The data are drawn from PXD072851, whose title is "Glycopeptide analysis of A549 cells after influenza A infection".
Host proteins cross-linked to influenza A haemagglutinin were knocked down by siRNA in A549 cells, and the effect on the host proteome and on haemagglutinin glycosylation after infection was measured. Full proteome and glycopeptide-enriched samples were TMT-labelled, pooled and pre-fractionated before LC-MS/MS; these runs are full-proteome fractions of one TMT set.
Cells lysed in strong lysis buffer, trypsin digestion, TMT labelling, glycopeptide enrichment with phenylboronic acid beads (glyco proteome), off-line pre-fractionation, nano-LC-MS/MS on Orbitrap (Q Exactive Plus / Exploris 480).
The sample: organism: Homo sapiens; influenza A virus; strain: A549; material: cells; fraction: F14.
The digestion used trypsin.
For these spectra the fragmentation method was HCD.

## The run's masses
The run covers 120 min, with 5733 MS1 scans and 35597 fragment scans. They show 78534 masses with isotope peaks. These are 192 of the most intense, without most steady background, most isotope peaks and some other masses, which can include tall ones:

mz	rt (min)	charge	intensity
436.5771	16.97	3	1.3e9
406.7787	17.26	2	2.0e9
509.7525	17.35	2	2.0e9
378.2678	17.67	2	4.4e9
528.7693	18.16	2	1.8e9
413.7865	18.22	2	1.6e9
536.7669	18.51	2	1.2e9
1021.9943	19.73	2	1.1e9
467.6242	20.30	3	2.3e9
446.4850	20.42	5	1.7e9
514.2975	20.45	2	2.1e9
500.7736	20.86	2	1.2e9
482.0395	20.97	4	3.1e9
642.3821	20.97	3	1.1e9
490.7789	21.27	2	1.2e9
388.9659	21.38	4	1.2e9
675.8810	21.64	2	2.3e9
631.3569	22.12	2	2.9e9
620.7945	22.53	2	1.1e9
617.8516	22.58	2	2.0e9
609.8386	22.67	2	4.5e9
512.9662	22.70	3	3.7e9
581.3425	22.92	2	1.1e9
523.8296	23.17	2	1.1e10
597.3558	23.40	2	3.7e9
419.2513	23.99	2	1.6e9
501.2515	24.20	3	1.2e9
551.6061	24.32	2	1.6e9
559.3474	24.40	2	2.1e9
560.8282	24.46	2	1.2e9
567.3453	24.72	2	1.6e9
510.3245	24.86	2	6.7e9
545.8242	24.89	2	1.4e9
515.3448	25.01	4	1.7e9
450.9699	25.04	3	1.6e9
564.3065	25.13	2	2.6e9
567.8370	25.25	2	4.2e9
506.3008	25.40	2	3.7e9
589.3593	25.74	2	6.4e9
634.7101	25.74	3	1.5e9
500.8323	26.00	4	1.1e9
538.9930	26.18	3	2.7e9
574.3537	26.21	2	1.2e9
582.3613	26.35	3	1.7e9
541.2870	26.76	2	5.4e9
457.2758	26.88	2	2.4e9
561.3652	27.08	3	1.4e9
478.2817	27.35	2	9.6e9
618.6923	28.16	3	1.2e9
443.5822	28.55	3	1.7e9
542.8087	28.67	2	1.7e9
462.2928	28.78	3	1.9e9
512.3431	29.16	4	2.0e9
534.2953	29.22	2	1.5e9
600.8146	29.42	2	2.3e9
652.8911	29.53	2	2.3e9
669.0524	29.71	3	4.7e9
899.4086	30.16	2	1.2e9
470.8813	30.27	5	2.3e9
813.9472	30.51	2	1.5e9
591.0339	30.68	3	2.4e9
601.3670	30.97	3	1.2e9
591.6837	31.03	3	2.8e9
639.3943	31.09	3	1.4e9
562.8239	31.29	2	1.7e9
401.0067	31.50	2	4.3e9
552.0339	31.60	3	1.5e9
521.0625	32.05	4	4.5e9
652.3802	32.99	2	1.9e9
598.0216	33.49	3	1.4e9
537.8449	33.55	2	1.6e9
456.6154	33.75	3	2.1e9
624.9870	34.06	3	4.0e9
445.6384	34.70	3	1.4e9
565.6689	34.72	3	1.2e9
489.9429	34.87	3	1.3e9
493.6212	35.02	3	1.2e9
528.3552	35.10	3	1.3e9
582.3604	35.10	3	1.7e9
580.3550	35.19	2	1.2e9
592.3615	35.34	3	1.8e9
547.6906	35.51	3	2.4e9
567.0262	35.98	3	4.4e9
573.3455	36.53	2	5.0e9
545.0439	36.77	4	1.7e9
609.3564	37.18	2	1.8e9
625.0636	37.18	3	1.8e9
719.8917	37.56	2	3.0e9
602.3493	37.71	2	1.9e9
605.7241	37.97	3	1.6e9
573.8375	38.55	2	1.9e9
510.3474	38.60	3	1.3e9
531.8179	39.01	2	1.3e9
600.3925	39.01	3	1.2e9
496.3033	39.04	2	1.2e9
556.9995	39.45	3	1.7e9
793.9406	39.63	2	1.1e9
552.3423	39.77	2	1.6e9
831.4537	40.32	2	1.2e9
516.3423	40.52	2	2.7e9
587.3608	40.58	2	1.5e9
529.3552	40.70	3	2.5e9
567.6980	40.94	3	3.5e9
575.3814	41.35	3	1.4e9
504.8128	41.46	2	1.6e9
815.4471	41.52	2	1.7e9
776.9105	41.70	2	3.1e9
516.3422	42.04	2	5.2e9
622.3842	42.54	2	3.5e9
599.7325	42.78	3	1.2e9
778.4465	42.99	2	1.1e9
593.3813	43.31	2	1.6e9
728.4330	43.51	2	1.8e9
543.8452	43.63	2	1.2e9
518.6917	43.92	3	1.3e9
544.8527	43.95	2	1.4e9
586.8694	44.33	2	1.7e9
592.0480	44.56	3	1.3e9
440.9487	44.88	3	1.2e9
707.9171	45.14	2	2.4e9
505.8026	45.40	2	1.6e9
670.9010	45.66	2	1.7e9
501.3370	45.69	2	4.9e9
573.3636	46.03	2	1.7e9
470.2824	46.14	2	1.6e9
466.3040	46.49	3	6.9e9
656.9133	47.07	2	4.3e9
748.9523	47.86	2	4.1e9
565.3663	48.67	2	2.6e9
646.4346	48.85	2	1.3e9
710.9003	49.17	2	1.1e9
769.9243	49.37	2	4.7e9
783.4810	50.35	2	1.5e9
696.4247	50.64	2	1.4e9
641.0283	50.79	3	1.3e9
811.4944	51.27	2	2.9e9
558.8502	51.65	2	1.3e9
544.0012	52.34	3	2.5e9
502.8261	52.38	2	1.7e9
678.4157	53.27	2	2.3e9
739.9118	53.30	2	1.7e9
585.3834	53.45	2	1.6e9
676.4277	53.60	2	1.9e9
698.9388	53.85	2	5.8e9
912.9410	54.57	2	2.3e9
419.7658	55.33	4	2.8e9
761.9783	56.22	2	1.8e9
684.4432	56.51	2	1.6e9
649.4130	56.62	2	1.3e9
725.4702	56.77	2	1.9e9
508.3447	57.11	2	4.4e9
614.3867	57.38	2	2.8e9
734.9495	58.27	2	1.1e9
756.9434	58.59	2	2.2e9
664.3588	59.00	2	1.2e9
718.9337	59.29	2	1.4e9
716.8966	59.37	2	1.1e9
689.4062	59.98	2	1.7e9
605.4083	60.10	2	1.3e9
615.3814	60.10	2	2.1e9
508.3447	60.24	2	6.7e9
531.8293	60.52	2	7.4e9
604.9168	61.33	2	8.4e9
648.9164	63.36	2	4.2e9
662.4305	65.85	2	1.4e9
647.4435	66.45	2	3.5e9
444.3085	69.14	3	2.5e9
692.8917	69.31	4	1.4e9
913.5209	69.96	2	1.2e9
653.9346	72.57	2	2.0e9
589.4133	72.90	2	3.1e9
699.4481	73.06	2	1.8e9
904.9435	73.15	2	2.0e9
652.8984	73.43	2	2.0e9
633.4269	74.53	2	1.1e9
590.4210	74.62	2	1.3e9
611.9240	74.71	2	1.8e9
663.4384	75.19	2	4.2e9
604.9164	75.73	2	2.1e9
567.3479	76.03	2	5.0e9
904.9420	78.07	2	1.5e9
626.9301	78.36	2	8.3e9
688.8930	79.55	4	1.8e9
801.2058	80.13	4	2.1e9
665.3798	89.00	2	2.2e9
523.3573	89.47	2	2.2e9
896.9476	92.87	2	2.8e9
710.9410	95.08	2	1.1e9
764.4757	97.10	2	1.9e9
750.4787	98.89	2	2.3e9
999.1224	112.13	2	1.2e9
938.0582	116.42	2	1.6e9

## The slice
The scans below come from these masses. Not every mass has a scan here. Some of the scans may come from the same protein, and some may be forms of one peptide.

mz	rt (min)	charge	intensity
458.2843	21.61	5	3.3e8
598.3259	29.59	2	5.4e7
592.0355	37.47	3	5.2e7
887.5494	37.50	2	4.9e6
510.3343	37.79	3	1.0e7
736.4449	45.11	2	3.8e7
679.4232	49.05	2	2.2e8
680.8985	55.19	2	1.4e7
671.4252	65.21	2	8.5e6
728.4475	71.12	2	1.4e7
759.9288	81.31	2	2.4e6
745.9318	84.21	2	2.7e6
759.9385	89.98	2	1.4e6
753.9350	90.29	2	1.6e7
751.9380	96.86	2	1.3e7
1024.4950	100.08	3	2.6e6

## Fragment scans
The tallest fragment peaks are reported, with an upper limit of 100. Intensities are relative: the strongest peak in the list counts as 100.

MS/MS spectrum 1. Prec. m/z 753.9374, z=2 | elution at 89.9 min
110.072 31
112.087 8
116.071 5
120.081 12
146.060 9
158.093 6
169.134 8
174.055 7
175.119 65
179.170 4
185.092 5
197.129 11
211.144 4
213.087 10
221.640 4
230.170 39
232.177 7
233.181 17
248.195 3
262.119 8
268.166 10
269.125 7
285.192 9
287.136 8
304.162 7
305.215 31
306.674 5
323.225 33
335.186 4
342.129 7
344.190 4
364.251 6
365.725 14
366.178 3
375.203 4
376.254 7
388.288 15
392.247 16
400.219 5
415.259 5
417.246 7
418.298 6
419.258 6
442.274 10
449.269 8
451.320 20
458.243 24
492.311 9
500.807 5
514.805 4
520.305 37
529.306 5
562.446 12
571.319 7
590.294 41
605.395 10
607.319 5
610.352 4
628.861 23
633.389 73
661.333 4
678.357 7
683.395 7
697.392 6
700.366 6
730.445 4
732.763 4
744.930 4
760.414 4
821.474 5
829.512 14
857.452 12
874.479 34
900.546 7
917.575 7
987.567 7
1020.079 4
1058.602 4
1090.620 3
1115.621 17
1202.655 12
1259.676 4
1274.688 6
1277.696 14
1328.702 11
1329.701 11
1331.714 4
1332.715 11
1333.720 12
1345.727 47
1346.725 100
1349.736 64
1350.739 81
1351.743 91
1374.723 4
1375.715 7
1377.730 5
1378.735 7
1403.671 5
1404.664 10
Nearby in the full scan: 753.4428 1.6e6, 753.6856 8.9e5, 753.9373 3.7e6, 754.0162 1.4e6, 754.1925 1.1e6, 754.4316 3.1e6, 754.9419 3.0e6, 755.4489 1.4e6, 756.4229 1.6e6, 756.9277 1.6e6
Matched peaks: imm(R-NH3) (112.087), y1-NH3 (158.093), y1 (175.119), internal-PVA (268.166), y2-NH3 (287.136), y2 (304.162), whole tag (305.215), a1 (364.251), internal-AW[Trp->Kynurenin]L (375.203), b1 (392.247), y3-NH3 (400.219), y3 (417.246), b2 (449.269), internal-PVAW[Trp->Kynurenin] (458.243), a3 (492.311), b3 (520.305), y4-NH3 (590.294), a4 (605.395), y4 (607.319), b4 (633.389), y5-NH3 (661.333), y5 (678.357), internal-PVAW[Trp->Kynurenin]LE (700.366), b5 (730.445), precursor-H2O^2 (744.930), b6 (829.512), y7-NH3 (857.452), y7 (874.479), b7 (900.546), y8 (987.567), y9 (1058.602), b8 (1090.620), y10 (1115.621)
Sequence: [TMTpro]-SGALPVAW[Trp->Kynurenin]LER
Match confidence: 90%
Other contenders: none

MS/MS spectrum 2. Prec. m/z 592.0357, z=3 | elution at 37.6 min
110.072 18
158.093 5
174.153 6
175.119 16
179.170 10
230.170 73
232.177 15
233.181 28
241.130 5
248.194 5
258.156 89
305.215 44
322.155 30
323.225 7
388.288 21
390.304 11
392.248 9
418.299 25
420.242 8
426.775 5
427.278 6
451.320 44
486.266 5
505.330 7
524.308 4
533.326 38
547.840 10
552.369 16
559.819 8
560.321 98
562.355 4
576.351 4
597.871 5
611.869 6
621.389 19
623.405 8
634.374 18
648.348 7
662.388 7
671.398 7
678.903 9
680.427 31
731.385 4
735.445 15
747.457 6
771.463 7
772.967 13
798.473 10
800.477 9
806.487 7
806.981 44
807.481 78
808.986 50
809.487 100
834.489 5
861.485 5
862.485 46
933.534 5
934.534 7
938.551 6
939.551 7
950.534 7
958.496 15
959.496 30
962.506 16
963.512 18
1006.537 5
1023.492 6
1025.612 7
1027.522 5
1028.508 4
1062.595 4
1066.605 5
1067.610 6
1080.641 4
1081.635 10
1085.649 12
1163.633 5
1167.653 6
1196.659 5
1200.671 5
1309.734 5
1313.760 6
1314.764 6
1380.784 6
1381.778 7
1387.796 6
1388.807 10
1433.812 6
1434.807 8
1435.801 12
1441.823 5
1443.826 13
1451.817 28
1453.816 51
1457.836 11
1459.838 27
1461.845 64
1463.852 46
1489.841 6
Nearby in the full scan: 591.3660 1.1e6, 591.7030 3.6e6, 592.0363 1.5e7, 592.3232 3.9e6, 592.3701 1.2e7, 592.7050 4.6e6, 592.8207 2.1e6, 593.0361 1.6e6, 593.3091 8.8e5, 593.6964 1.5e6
Matched peaks: whole tag (305.215), a1 (390.304), b1 (418.299), y1 (451.320), a2 (505.330), b2 (533.326), b4^2 (547.840), y2 (552.369), b5^2 (576.351), b6^2 (611.869), y6^2 (621.389), y3 (623.405), b7^2 (662.388), y7^2 (678.903), y4 (680.427)
Sequence: [TMTpro]-LDK[TMTpro]EGATK[TMTpro]
Match confidence: 90%
Other contenders: none

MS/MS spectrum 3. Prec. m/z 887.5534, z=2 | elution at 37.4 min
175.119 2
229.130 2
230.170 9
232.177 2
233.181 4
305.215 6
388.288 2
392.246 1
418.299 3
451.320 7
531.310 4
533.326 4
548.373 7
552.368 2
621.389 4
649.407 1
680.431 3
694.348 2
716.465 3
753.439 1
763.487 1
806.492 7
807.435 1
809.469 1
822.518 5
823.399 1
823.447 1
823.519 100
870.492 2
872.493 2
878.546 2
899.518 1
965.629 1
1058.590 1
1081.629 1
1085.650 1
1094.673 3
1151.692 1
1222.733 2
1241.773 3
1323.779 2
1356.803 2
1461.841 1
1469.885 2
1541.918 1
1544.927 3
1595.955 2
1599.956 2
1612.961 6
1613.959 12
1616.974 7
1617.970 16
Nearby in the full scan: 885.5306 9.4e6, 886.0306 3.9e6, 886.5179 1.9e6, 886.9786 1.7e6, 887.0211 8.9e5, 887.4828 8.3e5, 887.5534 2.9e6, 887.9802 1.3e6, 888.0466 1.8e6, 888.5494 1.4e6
The same neutral mass as scan 2, at another charge and at about the same time. The peaks in common include scan 2's b1, b2, y1, y2, y4 and y6^2.
Matched peaks: whole tag (305.215), b1 (418.299), y1 (451.320), b2 (533.326), y2 (552.368), y6^2 (621.389), y4 (680.431), y5 (809.469), precursor-H2O^2 (878.546), b3 (965.629), b4 (1094.673), b5 (1151.692), b6 (1222.733), y6 (1241.773), b7 (1323.779), y7 (1356.803)
Sequence: [TMTpro]-LDK[TMTpro]EGATK[TMTpro]
Match confidence: 99%
Other contenders: none

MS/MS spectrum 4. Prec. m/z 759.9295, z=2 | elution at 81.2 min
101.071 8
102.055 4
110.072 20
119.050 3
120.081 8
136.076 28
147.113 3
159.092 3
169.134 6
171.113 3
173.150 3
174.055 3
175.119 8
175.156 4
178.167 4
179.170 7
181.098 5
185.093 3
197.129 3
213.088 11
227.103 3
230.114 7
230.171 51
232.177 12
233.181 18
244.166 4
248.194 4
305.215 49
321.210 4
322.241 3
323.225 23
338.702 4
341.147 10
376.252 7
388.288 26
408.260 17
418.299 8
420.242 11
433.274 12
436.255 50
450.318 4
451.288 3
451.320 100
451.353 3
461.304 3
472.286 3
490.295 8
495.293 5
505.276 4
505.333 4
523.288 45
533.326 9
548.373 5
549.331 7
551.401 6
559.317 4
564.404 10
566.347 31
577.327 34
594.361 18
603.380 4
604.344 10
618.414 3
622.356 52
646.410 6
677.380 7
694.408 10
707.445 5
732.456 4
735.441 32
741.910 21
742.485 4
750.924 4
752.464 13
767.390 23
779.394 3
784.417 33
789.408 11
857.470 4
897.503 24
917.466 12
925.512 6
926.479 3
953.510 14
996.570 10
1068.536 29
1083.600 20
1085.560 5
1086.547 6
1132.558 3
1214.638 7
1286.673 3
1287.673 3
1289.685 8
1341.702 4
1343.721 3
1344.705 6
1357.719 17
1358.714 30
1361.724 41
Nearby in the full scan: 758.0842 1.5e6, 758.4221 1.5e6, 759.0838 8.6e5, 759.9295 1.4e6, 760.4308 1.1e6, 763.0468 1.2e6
Matched peaks: imm(W) (159.092), whole tag (305.215), a1 (408.260), b1 (436.255), y1 (451.320), a2 (495.293), b2-H2O (505.276), b2 (523.288), y2 (566.347), a3 (594.361), b3-H2O (604.344), b3 (622.356), a4 (707.445), b4 (735.441), precursor-H2O^2 (750.924), y3-NH3 (767.390), y3 (784.417), y4 (897.503), a5 (925.512), b5 (953.510), y5 (996.570), b6 (1068.536), y6 (1083.600)
Sequence: [TMTpro]-MSVIW[Dioxidation]DK[TMTpro]
Match confidence: 90%
Other contenders: none

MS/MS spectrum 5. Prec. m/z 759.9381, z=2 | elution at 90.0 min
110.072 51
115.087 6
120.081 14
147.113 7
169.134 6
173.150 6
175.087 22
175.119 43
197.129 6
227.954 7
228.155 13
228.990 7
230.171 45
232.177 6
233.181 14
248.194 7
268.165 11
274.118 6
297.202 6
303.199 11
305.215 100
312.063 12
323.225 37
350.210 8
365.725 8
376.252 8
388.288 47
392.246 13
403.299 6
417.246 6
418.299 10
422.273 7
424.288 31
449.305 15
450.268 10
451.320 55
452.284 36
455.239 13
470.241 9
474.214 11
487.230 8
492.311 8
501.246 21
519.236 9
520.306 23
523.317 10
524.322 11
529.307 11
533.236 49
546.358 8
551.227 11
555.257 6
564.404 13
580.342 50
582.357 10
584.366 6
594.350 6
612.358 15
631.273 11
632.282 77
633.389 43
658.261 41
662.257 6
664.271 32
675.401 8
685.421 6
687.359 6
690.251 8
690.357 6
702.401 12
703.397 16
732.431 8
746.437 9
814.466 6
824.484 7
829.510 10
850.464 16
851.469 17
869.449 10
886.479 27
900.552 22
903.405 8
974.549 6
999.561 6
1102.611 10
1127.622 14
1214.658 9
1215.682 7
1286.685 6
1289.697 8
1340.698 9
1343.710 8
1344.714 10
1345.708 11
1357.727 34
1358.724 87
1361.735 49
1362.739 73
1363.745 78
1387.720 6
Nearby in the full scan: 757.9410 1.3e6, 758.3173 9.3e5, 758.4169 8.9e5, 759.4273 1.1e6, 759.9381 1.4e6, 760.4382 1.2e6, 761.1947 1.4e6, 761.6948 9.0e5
Matched peaks: y1 (175.119), whole tag (305.215), b1 (392.246), y3 (417.246), a3 (492.311), b3 (520.306), b4 (633.389), y5 (690.357), b6 (829.510), y7-NH3 (869.449), y7 (886.479), b7 (900.552), y8 (999.561), y10 (1127.622)
Sequence: [TMTpro]-SGALPVAW[Oxidation]LER
Match confidence: 40%
Other contenders: other 60%

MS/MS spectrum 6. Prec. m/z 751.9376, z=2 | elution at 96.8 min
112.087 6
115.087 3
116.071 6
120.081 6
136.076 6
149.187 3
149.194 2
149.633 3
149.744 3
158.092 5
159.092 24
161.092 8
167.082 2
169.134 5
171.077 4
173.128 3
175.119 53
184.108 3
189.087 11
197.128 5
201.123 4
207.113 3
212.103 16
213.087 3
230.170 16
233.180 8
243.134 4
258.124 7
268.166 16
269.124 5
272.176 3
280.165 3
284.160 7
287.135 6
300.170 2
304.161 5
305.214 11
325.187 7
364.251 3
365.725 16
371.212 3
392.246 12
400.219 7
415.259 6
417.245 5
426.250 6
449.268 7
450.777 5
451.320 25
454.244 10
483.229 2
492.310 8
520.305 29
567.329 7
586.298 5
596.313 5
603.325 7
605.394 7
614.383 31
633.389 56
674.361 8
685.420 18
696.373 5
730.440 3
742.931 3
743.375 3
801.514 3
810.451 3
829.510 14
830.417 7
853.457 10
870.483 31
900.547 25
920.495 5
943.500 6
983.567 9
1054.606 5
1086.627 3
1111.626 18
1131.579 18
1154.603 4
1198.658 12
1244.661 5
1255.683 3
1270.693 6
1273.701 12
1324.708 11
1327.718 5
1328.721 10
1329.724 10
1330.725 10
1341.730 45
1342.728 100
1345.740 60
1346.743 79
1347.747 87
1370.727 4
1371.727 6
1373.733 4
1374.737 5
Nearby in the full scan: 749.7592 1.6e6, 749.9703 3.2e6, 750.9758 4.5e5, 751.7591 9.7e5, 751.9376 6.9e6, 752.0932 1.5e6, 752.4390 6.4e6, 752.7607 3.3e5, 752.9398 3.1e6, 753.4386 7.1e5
Against scan 1, the neutral mass is about 4.00 Da lighter. Recurring here: scan 1's b3, b4, b5, b6, b7, y1, y2 and y3. Moved by the same mass: that scan's b8 to 1086.627, y4 to 603.325, y5 to 674.361, y7 to 870.483, y8 to 983.567.
Matched peaks: imm(R-NH3) (112.087), y1-NH3 (158.092), imm(W) (159.092), y1 (175.119), internal-PVA (268.166), y2-NH3 (287.135), y2 (304.161), whole tag (305.214), a1 (364.251), b1 (392.246), y3-NH3 (400.219), y3 (417.245), b2 (449.268), internal-PVAW (454.244), a3 (492.310), b3 (520.305), internal-PVAWL (567.329), y4-NH3 (586.298), y4 (603.325), a4 (605.394), b4 (633.389), y5 (674.361), internal-PVAWLE (696.373), b5 (730.440), precursor-H2O^2 (742.931), a6 (801.514), b6 (829.510), y7-NH3 (853.457), y7 (870.483), b7 (900.547), y8 (983.567), y9 (1054.606), b8 (1086.627), y10 (1111.626)
Sequence: [TMTpro]-SGALPVAWLER
Match confidence: 99%
Other contenders: none

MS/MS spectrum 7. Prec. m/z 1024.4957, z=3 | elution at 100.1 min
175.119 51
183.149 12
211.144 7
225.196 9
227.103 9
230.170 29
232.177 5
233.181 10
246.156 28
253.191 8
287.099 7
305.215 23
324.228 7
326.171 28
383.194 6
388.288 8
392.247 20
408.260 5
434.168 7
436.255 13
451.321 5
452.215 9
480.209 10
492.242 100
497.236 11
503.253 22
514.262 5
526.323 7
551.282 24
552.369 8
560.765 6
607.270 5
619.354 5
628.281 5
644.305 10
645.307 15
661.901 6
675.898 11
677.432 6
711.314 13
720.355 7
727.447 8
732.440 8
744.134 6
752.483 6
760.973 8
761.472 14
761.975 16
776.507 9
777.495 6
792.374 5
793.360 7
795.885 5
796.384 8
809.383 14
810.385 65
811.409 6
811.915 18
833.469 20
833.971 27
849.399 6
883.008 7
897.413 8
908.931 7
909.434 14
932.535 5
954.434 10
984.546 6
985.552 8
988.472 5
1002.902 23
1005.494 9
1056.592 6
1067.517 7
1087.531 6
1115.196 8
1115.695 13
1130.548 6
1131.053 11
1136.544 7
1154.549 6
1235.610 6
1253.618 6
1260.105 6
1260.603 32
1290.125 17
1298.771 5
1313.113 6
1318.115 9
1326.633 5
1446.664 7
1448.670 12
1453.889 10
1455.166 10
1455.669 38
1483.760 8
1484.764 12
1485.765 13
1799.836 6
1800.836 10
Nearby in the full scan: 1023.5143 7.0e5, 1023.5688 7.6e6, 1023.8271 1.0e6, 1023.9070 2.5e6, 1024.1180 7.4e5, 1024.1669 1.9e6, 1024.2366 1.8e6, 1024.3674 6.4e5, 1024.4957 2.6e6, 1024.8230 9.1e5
Matched peaks: y1 (175.119), whole tag (305.215), internal-VPE (326.171), a1 (408.260), b1 (436.255), y4 (492.242), y8^2 (503.253), internal-DREL (514.262), b2 (551.282), y9^2 (560.765), y5 (607.270), b3 (711.314), y6 (720.355), b4-H2O (792.374), y13^2 (795.885), y13^2 M+1 (796.384), b4 (810.385), y7 (849.399), b5 (897.413), y15^2 (908.931), y15^2 M+1 (909.434), b6 (954.434), y8-NH3 (988.472), y8 (1005.494), b7 (1067.517), y20^2 (1130.548), y20^2 M+1 (1131.053), b8-H2O (1136.544), b8 (1154.549), b9-H2O (1235.610), b9 (1253.618), y22^2 (1260.105), y22^2 M+1 (1260.603), y15-NH3 (1799.836), y15-NH3 M+1 (1800.836)
Sequence: [TMTpro]-MDC[Carbamidomethyl]VSGLSVPEVLEEDRELDSTER picked at isotope +2
Match confidence: 99%
Other contenders: none

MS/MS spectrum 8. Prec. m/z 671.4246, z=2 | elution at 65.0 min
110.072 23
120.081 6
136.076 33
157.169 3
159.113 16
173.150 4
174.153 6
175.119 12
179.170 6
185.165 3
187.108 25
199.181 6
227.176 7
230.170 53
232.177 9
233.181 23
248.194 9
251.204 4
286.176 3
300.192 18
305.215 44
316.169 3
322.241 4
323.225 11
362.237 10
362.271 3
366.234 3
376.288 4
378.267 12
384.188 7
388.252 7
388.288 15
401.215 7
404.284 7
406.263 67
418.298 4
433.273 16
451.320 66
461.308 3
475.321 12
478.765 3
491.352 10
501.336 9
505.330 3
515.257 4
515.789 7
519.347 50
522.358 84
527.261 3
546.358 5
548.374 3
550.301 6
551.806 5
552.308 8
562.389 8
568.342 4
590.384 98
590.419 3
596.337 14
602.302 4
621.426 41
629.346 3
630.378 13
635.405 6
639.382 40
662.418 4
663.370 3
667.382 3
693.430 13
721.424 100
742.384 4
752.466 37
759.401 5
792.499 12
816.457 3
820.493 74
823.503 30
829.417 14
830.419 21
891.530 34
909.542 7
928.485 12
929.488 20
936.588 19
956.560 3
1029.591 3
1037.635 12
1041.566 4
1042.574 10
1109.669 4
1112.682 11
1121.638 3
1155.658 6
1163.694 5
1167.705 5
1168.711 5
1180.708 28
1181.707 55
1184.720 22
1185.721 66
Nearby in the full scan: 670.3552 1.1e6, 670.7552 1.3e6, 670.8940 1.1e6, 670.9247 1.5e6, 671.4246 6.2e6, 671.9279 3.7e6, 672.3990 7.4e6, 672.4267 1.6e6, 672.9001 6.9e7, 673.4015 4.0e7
Matched peaks: whole tag (305.215), internal-LAM (316.169), a1 (378.267), b1 (406.263), y1 (451.320), a2 (491.352), b2-H2O (501.336), y2-NH3 (505.330), b2 (519.347), y2 (522.358), a3 (562.389), b3 (590.384), y3 (621.426), precursor-H2O^2 (662.418), a4 (693.430), b4 (721.424), y4 (752.466), a5 (792.499), b5 (820.493), y5 (823.503), b6 (891.530), y6 (936.588)
Sequence: [TMTpro]-TLAMVAK[TMTpro]
Match confidence: 99%
Other contenders: none

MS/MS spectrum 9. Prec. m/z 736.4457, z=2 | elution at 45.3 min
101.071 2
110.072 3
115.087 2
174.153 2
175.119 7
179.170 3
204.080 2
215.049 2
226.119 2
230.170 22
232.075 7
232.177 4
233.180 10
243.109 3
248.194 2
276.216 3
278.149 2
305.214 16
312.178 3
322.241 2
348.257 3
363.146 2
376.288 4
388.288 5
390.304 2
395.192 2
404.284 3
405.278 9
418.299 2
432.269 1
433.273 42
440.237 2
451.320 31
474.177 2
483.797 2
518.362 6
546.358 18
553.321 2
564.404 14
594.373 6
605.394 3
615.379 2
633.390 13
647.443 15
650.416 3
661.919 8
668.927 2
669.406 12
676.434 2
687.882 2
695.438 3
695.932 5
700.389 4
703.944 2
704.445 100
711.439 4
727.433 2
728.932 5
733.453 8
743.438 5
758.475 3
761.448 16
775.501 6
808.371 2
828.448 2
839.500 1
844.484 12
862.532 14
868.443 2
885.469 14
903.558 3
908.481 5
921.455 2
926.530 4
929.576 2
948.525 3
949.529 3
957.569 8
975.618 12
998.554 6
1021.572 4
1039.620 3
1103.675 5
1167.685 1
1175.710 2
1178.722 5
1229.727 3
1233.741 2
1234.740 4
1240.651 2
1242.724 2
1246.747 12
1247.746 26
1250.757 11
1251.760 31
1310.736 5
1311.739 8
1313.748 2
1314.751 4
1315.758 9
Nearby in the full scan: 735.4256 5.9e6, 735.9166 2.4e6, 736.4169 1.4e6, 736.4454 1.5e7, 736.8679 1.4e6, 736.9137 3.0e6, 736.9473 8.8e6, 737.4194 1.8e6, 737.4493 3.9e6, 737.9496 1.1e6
Matched peaks: imm(Q) (101.071), whole tag (305.214), a1 (405.278), b1 (433.273), y1 (451.320), a2 (518.362), b2 (546.358), y2 (564.404), a3 (605.394), b3-H2O (615.379), b3 (633.390), y3-CH4SO (647.443), precursor-CH4SO^2 (704.445), y3 (711.439), precursor-H2O^2 (727.433), a4 (733.453), b4-H2O (743.438), b4 (761.448), y4-CH4SO (775.501), y4 (839.500), b5-CH4SO (844.484), y5-CH4SO (862.532), b5 (908.481), y5 (926.530), b6-CH4SO (957.569), y6-CH4SO (975.618), b6 (1021.572), y6 (1039.620)
Sequence: [TMTpro]-QLSQM[Oxidation]LK[TMTpro]
Match confidence: 99%
Other contenders: none

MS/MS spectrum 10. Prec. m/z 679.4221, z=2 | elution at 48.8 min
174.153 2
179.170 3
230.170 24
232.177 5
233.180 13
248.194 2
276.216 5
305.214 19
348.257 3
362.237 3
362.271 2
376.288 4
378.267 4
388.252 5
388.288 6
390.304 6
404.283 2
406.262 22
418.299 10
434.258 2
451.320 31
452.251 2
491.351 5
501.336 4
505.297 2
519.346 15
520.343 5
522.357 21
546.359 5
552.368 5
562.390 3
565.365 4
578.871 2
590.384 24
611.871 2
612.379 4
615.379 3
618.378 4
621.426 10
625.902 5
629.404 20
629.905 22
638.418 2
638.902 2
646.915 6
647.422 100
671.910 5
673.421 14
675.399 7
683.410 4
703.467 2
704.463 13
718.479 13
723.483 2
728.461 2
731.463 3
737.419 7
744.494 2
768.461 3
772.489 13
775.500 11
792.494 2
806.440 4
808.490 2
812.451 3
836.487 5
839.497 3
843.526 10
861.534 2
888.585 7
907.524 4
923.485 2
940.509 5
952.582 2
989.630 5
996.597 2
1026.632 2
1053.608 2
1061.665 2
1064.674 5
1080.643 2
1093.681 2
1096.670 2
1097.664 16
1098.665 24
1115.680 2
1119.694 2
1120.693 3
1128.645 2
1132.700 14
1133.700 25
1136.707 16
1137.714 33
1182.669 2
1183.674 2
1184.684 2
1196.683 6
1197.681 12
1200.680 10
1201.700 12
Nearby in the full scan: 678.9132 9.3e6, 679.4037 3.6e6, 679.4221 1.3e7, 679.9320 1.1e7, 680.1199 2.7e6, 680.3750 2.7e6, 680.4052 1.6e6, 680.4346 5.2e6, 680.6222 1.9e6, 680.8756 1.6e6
Relative to scan 8, the neutral mass is about 15.99 Da heavier. The peaks in common include scan 8's b1, b2, b3, y1, y2 and y3. Shifted by that mass: scan 8's b4 to 737.419, b5 to 836.487, b6 to 907.524, y4 to 768.461, y5 to 839.497.
Matched peaks: whole tag (305.214), a1 (378.267), b1 (406.262), y1 (451.320), a2 (491.351), b2-H2O (501.336), b2 (519.346), y2 (522.357), a3 (562.390), b3 (590.384), y3 (621.426), precursor-CH4SO^2 (647.422), b4-CH4SO (673.421), y4-CH4SO (704.463), b4 (737.419), y4 (768.461), b5-CH4SO (772.489), y5-CH4SO (775.500), a5 (808.490), b5 (836.487), y5 (839.497), b6-CH4SO (843.526), y6-CH4SO (888.585), b6 (907.524), y6 (952.582)
Sequence: [TMTpro]-TLAM[Oxidation]VAK[TMTpro]
Match confidence: 99%
Other contenders: none

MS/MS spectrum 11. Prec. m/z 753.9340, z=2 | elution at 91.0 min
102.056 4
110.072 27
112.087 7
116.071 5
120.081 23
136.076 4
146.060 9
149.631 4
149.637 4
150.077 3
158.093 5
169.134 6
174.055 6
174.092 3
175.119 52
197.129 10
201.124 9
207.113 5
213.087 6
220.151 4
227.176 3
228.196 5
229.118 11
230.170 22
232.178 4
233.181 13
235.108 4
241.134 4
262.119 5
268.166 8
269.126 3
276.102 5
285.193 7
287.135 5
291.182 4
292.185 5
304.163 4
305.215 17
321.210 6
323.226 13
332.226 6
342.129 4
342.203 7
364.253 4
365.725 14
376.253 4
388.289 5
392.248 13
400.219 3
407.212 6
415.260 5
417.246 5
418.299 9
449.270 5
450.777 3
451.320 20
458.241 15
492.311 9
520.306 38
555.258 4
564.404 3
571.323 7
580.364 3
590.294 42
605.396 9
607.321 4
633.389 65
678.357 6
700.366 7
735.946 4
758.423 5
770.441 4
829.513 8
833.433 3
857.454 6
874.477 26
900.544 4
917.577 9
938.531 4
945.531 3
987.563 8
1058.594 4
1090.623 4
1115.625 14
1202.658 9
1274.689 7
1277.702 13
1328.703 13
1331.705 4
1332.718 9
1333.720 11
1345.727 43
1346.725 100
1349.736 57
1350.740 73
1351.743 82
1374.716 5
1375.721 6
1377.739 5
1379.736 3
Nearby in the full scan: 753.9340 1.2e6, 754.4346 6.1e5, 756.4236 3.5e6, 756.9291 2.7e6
The same precursor as scan 1. Recurring here: that scan's y2, y3, y4, y5, y7, y8, y9 and y10.
Matched peaks: imm(E) (102.056), imm(R-NH3) (112.087), y1-NH3 (158.093), y1 (175.119), internal-PVA (268.166), y2-NH3 (287.135), y2 (304.163), whole tag (305.215), a1 (364.253), b1 (392.248), y3-NH3 (400.219), y3 (417.246), b2 (449.270), internal-PVAW[Trp->Kynurenin] (458.241), a3 (492.311), b3 (520.306), internal-PVAW[Trp->Kynurenin]L (571.323), y4-NH3 (590.294), a4 (605.396), y4 (607.321), b4 (633.389), y5 (678.357), internal-PVAW[Trp->Kynurenin]LE (700.366), b6 (829.513), y7-NH3 (857.454), y7 (874.477), b7 (900.544), y8 (987.563), y9 (1058.594), b8 (1090.623), y10 (1115.625)
Sequence: [TMTpro]-SGALPVAW[Trp->Kynurenin]LER
Match confidence: 90%
Other contenders: none

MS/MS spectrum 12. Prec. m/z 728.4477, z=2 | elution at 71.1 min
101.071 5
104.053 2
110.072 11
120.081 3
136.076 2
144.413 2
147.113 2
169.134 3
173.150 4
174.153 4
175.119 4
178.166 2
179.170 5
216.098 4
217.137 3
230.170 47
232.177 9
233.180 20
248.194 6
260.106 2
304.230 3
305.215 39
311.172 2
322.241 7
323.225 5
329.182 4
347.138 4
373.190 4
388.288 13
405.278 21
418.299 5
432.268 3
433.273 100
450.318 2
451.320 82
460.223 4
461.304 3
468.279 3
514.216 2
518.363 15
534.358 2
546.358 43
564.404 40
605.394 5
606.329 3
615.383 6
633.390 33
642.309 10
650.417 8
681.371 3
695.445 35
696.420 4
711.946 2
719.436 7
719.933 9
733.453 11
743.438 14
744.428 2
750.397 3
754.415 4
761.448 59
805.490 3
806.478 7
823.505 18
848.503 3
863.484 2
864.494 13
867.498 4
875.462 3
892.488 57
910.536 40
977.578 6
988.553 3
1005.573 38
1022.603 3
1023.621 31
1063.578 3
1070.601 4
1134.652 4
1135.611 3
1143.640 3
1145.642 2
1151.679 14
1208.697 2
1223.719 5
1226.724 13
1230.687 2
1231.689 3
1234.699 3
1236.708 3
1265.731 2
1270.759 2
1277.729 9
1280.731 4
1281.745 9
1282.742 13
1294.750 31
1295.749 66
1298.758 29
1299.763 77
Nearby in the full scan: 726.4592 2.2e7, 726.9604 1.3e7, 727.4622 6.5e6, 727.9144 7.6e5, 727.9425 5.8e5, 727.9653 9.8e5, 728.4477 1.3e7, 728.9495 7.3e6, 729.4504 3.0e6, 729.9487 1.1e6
Against scan 9, the neutral mass is about 16.00 Da lighter. Shared peaks include scan 9's b1, b2, b3, b4, y1 and y2. Shifted by that mass: that scan's b5 to 892.488, b6 to 1005.573, y3 to 695.445, y4 to 823.505, y5 to 910.536.
Matched peaks: imm(Q) (101.071), imm(M) (104.053), internal-SQ (216.098), internal-QM (260.106), whole tag (305.215), internal-LSQ-H2O (311.172), internal-LSQ (329.182), internal-SQM (347.138), internal-QML (373.190), a1 (405.278), b1 (433.273), y1 (451.320), internal-LSQM (460.223), a2 (518.363), b2 (546.358), y2 (564.404), a3 (605.394), b3-H2O (615.383), b3 (633.390), y3 (695.445), precursor-H2O^2 (719.436), precursor-NH3^2 (719.933), a4 (733.453), b4-H2O (743.438), b4-NH3 (744.428), b4 (761.448), y4-H2O (805.490), y4-NH3 (806.478), y4 (823.505), a5 (864.494), b5-NH3 (875.462), b5 (892.488), y5 (910.536), a6 (977.578), b6-NH3 (988.553), b6 (1005.573), y6 (1023.621)
Sequence: [TMTpro]-QLSQMLK[TMTpro]
Match confidence: 99%
Other contenders: none

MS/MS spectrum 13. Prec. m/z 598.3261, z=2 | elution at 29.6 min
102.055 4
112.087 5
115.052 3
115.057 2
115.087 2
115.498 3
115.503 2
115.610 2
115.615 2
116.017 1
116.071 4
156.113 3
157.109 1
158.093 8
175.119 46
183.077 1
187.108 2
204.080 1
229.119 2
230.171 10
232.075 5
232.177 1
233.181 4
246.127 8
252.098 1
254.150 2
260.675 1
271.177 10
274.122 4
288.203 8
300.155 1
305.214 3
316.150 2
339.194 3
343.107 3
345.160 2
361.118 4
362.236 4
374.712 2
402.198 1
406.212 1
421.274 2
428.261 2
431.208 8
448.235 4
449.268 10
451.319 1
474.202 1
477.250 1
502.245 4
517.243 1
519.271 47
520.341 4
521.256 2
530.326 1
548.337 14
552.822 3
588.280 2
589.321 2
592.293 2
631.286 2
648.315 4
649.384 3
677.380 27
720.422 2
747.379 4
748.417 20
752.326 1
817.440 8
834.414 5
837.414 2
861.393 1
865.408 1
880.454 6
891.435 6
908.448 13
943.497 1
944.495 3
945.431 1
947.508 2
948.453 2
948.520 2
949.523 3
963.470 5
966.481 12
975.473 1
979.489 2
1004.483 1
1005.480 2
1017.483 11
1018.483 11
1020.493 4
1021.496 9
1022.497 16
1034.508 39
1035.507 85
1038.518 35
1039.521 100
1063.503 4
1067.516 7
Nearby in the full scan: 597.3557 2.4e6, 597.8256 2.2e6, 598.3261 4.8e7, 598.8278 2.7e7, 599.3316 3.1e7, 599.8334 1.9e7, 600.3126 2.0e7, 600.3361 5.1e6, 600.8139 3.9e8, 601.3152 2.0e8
Matched peaks: imm(E) (102.055), imm(R-NH3) (112.087), y1-H2O (157.109), y1-NH3 (158.093), y1 (175.119), y2-NH3 (271.177), y2 (288.203), internal-VEA (300.155), whole tag (305.214), y5-NH3^2 (316.150), internal-EAC[Carbamidomethyl]-H2O (343.107), internal-AC[Carbamidomethyl]I (345.160), internal-EAC[Carbamidomethyl] (361.118), b1 (362.236), a2 (421.274), y3-NH3 (431.208), y3 (448.235), b2 (449.268), internal-EAC[Carbamidomethyl]I (474.202), y4-NH3 (502.245), y4 (519.271), a3 (520.341), b3-H2O (530.326), b3 (548.337), precursor-H2O^2 (589.321), y5-NH3 (631.286), y5 (648.315), a4 (649.384), b4 (677.380), a5 (720.422), y6 (747.379), b5 (748.417), y7 (834.414), a6 (880.454), b6 (908.448)
Sequence: [TMTpro]-GSVEAC[Carbamidomethyl]IR
Match confidence: 99%
Other contenders: none

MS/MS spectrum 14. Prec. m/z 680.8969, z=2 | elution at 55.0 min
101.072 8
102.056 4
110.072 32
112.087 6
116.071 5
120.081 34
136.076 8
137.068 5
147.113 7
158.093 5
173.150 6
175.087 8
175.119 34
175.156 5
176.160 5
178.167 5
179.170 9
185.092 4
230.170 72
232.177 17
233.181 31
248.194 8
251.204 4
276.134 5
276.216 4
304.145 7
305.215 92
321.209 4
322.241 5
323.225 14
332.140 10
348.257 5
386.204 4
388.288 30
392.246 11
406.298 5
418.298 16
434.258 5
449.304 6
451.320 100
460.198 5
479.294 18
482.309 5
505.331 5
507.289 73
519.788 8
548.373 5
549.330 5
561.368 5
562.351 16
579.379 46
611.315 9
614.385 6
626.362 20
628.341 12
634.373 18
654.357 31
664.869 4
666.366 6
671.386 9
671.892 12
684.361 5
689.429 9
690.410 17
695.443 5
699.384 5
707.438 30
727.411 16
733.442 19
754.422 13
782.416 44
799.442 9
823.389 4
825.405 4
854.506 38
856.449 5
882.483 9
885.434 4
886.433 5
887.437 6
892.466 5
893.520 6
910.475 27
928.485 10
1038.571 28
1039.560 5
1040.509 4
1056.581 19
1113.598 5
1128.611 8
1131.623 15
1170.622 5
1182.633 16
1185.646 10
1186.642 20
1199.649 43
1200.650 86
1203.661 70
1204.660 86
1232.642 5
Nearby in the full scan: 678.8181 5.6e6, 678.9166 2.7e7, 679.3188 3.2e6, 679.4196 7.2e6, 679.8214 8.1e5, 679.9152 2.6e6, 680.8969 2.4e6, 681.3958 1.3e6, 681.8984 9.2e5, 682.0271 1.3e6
Matched peaks: imm(E) (102.056), imm(R-NH3) (112.087), y1-NH3 (158.093), y1 (175.119), whole tag (305.215), b1 (392.246), b2 (505.331), y5-NH3 (611.315), y5 (628.341), b3 (634.373), precursor-H2O^2 (671.892), y6 (727.411), b4 (733.442), y7 (856.449)
Sequence: [TMTpro]-SIEVPLNER
Match confidence: 90%
Other contenders: none

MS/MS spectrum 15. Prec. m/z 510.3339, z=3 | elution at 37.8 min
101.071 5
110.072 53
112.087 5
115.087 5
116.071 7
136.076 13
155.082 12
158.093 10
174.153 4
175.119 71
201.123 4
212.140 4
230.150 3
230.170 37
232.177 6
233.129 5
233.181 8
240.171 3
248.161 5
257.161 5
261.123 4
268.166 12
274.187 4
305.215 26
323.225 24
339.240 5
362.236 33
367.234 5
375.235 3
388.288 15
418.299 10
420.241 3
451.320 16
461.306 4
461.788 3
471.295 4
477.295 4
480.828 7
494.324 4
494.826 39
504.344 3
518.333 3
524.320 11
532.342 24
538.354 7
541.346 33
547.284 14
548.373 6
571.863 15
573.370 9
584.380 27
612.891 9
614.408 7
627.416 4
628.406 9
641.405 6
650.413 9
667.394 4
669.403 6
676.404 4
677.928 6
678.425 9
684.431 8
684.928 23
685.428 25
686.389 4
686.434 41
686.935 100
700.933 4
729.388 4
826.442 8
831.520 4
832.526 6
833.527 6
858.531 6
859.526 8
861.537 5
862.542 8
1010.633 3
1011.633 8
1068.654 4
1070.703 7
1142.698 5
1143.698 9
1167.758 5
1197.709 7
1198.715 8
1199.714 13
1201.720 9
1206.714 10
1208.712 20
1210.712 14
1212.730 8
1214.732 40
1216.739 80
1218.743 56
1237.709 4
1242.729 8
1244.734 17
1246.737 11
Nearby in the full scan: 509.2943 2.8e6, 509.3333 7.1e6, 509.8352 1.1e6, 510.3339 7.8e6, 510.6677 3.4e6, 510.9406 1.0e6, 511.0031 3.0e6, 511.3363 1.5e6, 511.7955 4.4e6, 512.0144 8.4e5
Matched peaks: imm(R-NH3) (112.087), y1-NH3 (158.093), y1 (175.119), y2-NH3 (257.161), internal-PGL (268.166), y2 (274.187), whole tag (305.215), b1 (362.236), internal-PGLV (367.234), b4^2 (494.826), y5-NH3 (524.320), y5 (541.346), b6^2 (571.863), y8^2 (584.380), internal-PPK[TMTpro] (627.416), b7^2 (628.406), y7 (1070.703), y8 (1167.758)
Sequence: [TMTpro]-GPPK[TMTpro]PGLVR
Match confidence: 99%
Other contenders: none

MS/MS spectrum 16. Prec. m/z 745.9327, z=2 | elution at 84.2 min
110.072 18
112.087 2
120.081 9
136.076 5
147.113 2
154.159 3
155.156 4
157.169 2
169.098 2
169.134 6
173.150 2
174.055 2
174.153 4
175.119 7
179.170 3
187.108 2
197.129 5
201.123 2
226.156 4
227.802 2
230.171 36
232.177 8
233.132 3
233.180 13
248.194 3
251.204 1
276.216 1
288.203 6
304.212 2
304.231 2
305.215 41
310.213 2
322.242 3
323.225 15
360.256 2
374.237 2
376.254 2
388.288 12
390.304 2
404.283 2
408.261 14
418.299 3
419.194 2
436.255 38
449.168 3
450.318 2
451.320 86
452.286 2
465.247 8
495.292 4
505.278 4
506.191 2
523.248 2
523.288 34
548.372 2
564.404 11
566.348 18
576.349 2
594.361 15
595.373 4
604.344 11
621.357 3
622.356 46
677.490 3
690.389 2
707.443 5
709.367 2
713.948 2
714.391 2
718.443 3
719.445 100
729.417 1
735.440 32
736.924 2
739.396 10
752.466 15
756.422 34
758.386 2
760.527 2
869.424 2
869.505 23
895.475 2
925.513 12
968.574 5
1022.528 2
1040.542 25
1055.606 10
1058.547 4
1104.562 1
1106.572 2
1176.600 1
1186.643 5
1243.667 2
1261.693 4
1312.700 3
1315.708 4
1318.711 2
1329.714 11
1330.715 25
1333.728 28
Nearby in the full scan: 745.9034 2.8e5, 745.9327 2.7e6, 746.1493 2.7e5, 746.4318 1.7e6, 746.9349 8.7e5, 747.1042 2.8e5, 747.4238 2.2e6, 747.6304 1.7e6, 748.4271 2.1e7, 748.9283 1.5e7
Relative to scan 4, the neutral mass is about 27.99 Da lighter. Recurring here: that scan's b1, b2, b3, b4, y1 and y2. Moved by the same mass: scan 4's b5 to 925.513, b6 to 1040.542, y3 to 756.422, y4 to 869.505, y5 to 968.574.
Matched peaks: internal-SV-H2O (169.098), internal-SV (187.108), whole tag (305.215), a1 (408.261), internal-IW[Trp->Kynurenin]D (419.194), b1 (436.255), y1 (451.320), a2 (495.292), b2-H2O (505.278), b2 (523.288), y2 (566.348), a3 (594.361), b3-H2O (604.344), b3 (622.356), a4 (707.443), b4 (735.440), precursor-H2O^2 (736.924), y3-NH3 (739.396), y3 (756.422), y4 (869.505), b5 (925.513), y5 (968.574), b6-H2O (1022.528), b6 (1040.542), y6 (1055.606)
Sequence: [TMTpro]-MSVIW[Trp->Kynurenin]DK[TMTpro]
Match confidence: 90%
Other contenders: none

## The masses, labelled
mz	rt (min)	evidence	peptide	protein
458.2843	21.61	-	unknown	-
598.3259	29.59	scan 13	[TMTpro]-GSVEAC[Carbamidomethyl]IR	ITPR3
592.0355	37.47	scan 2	[TMTpro]-LDK[TMTpro]EGATK[TMTpro]	ITPR3
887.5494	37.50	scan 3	[TMTpro]-LDK[TMTpro]EGATK[TMTpro]	ITPR3
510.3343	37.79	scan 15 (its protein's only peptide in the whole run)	[TMTpro]-GPPK[TMTpro]PGLVR	GATAD2B (rests on one peptide)
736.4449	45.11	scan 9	[TMTpro]-QLSQM[Oxidation]LK[TMTpro]	ITPR3
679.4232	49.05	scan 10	[TMTpro]-TLAM[Oxidation]VAK[TMTpro]	ITPR3
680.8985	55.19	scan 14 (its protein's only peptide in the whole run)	[TMTpro]-SIEVPLNER	IL13RA1 (rests on one peptide)
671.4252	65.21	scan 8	[TMTpro]-TLAMVAK[TMTpro]	ITPR3
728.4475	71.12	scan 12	[TMTpro]-QLSQMLK[TMTpro]	ITPR3
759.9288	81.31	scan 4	[TMTpro]-MSVIW[Dioxidation]DK[TMTpro]	DPYSL3 (or a close relative)
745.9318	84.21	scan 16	[TMTpro]-MSVIW[Trp->Kynurenin]DK[TMTpro]	DPYSL3 (or a close relative)
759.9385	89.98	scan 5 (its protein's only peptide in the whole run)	[TMTpro]-SGALPVAW[Oxidation]LER (only a guess)	GPAA1, if the peptide is right (rests on one peptide)
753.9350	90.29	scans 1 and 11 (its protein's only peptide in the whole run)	[TMTpro]-SGALPVAW[Trp->Kynurenin]LER	GPAA1 (rests on one peptide)
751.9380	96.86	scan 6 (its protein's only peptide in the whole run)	[TMTpro]-SGALPVAWLER	GPAA1 (rests on one peptide)
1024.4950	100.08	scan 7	[TMTpro]-MDC[Carbamidomethyl]VSGLSVPEVLEEDRELDSTER picked at isotope +2	ITPR3

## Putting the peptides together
- Scans 2, 3, 7, 8, 9, 10, 12 and 13: 5 peptides of Inositol 1,4,5-trisphosphate-gated calcium channel ITPR3 (ITPR3, Q14573). These scans cover residues 1520-1534, 1728-1735, 2095-2101 and 2430-2453 of its 2671 residues.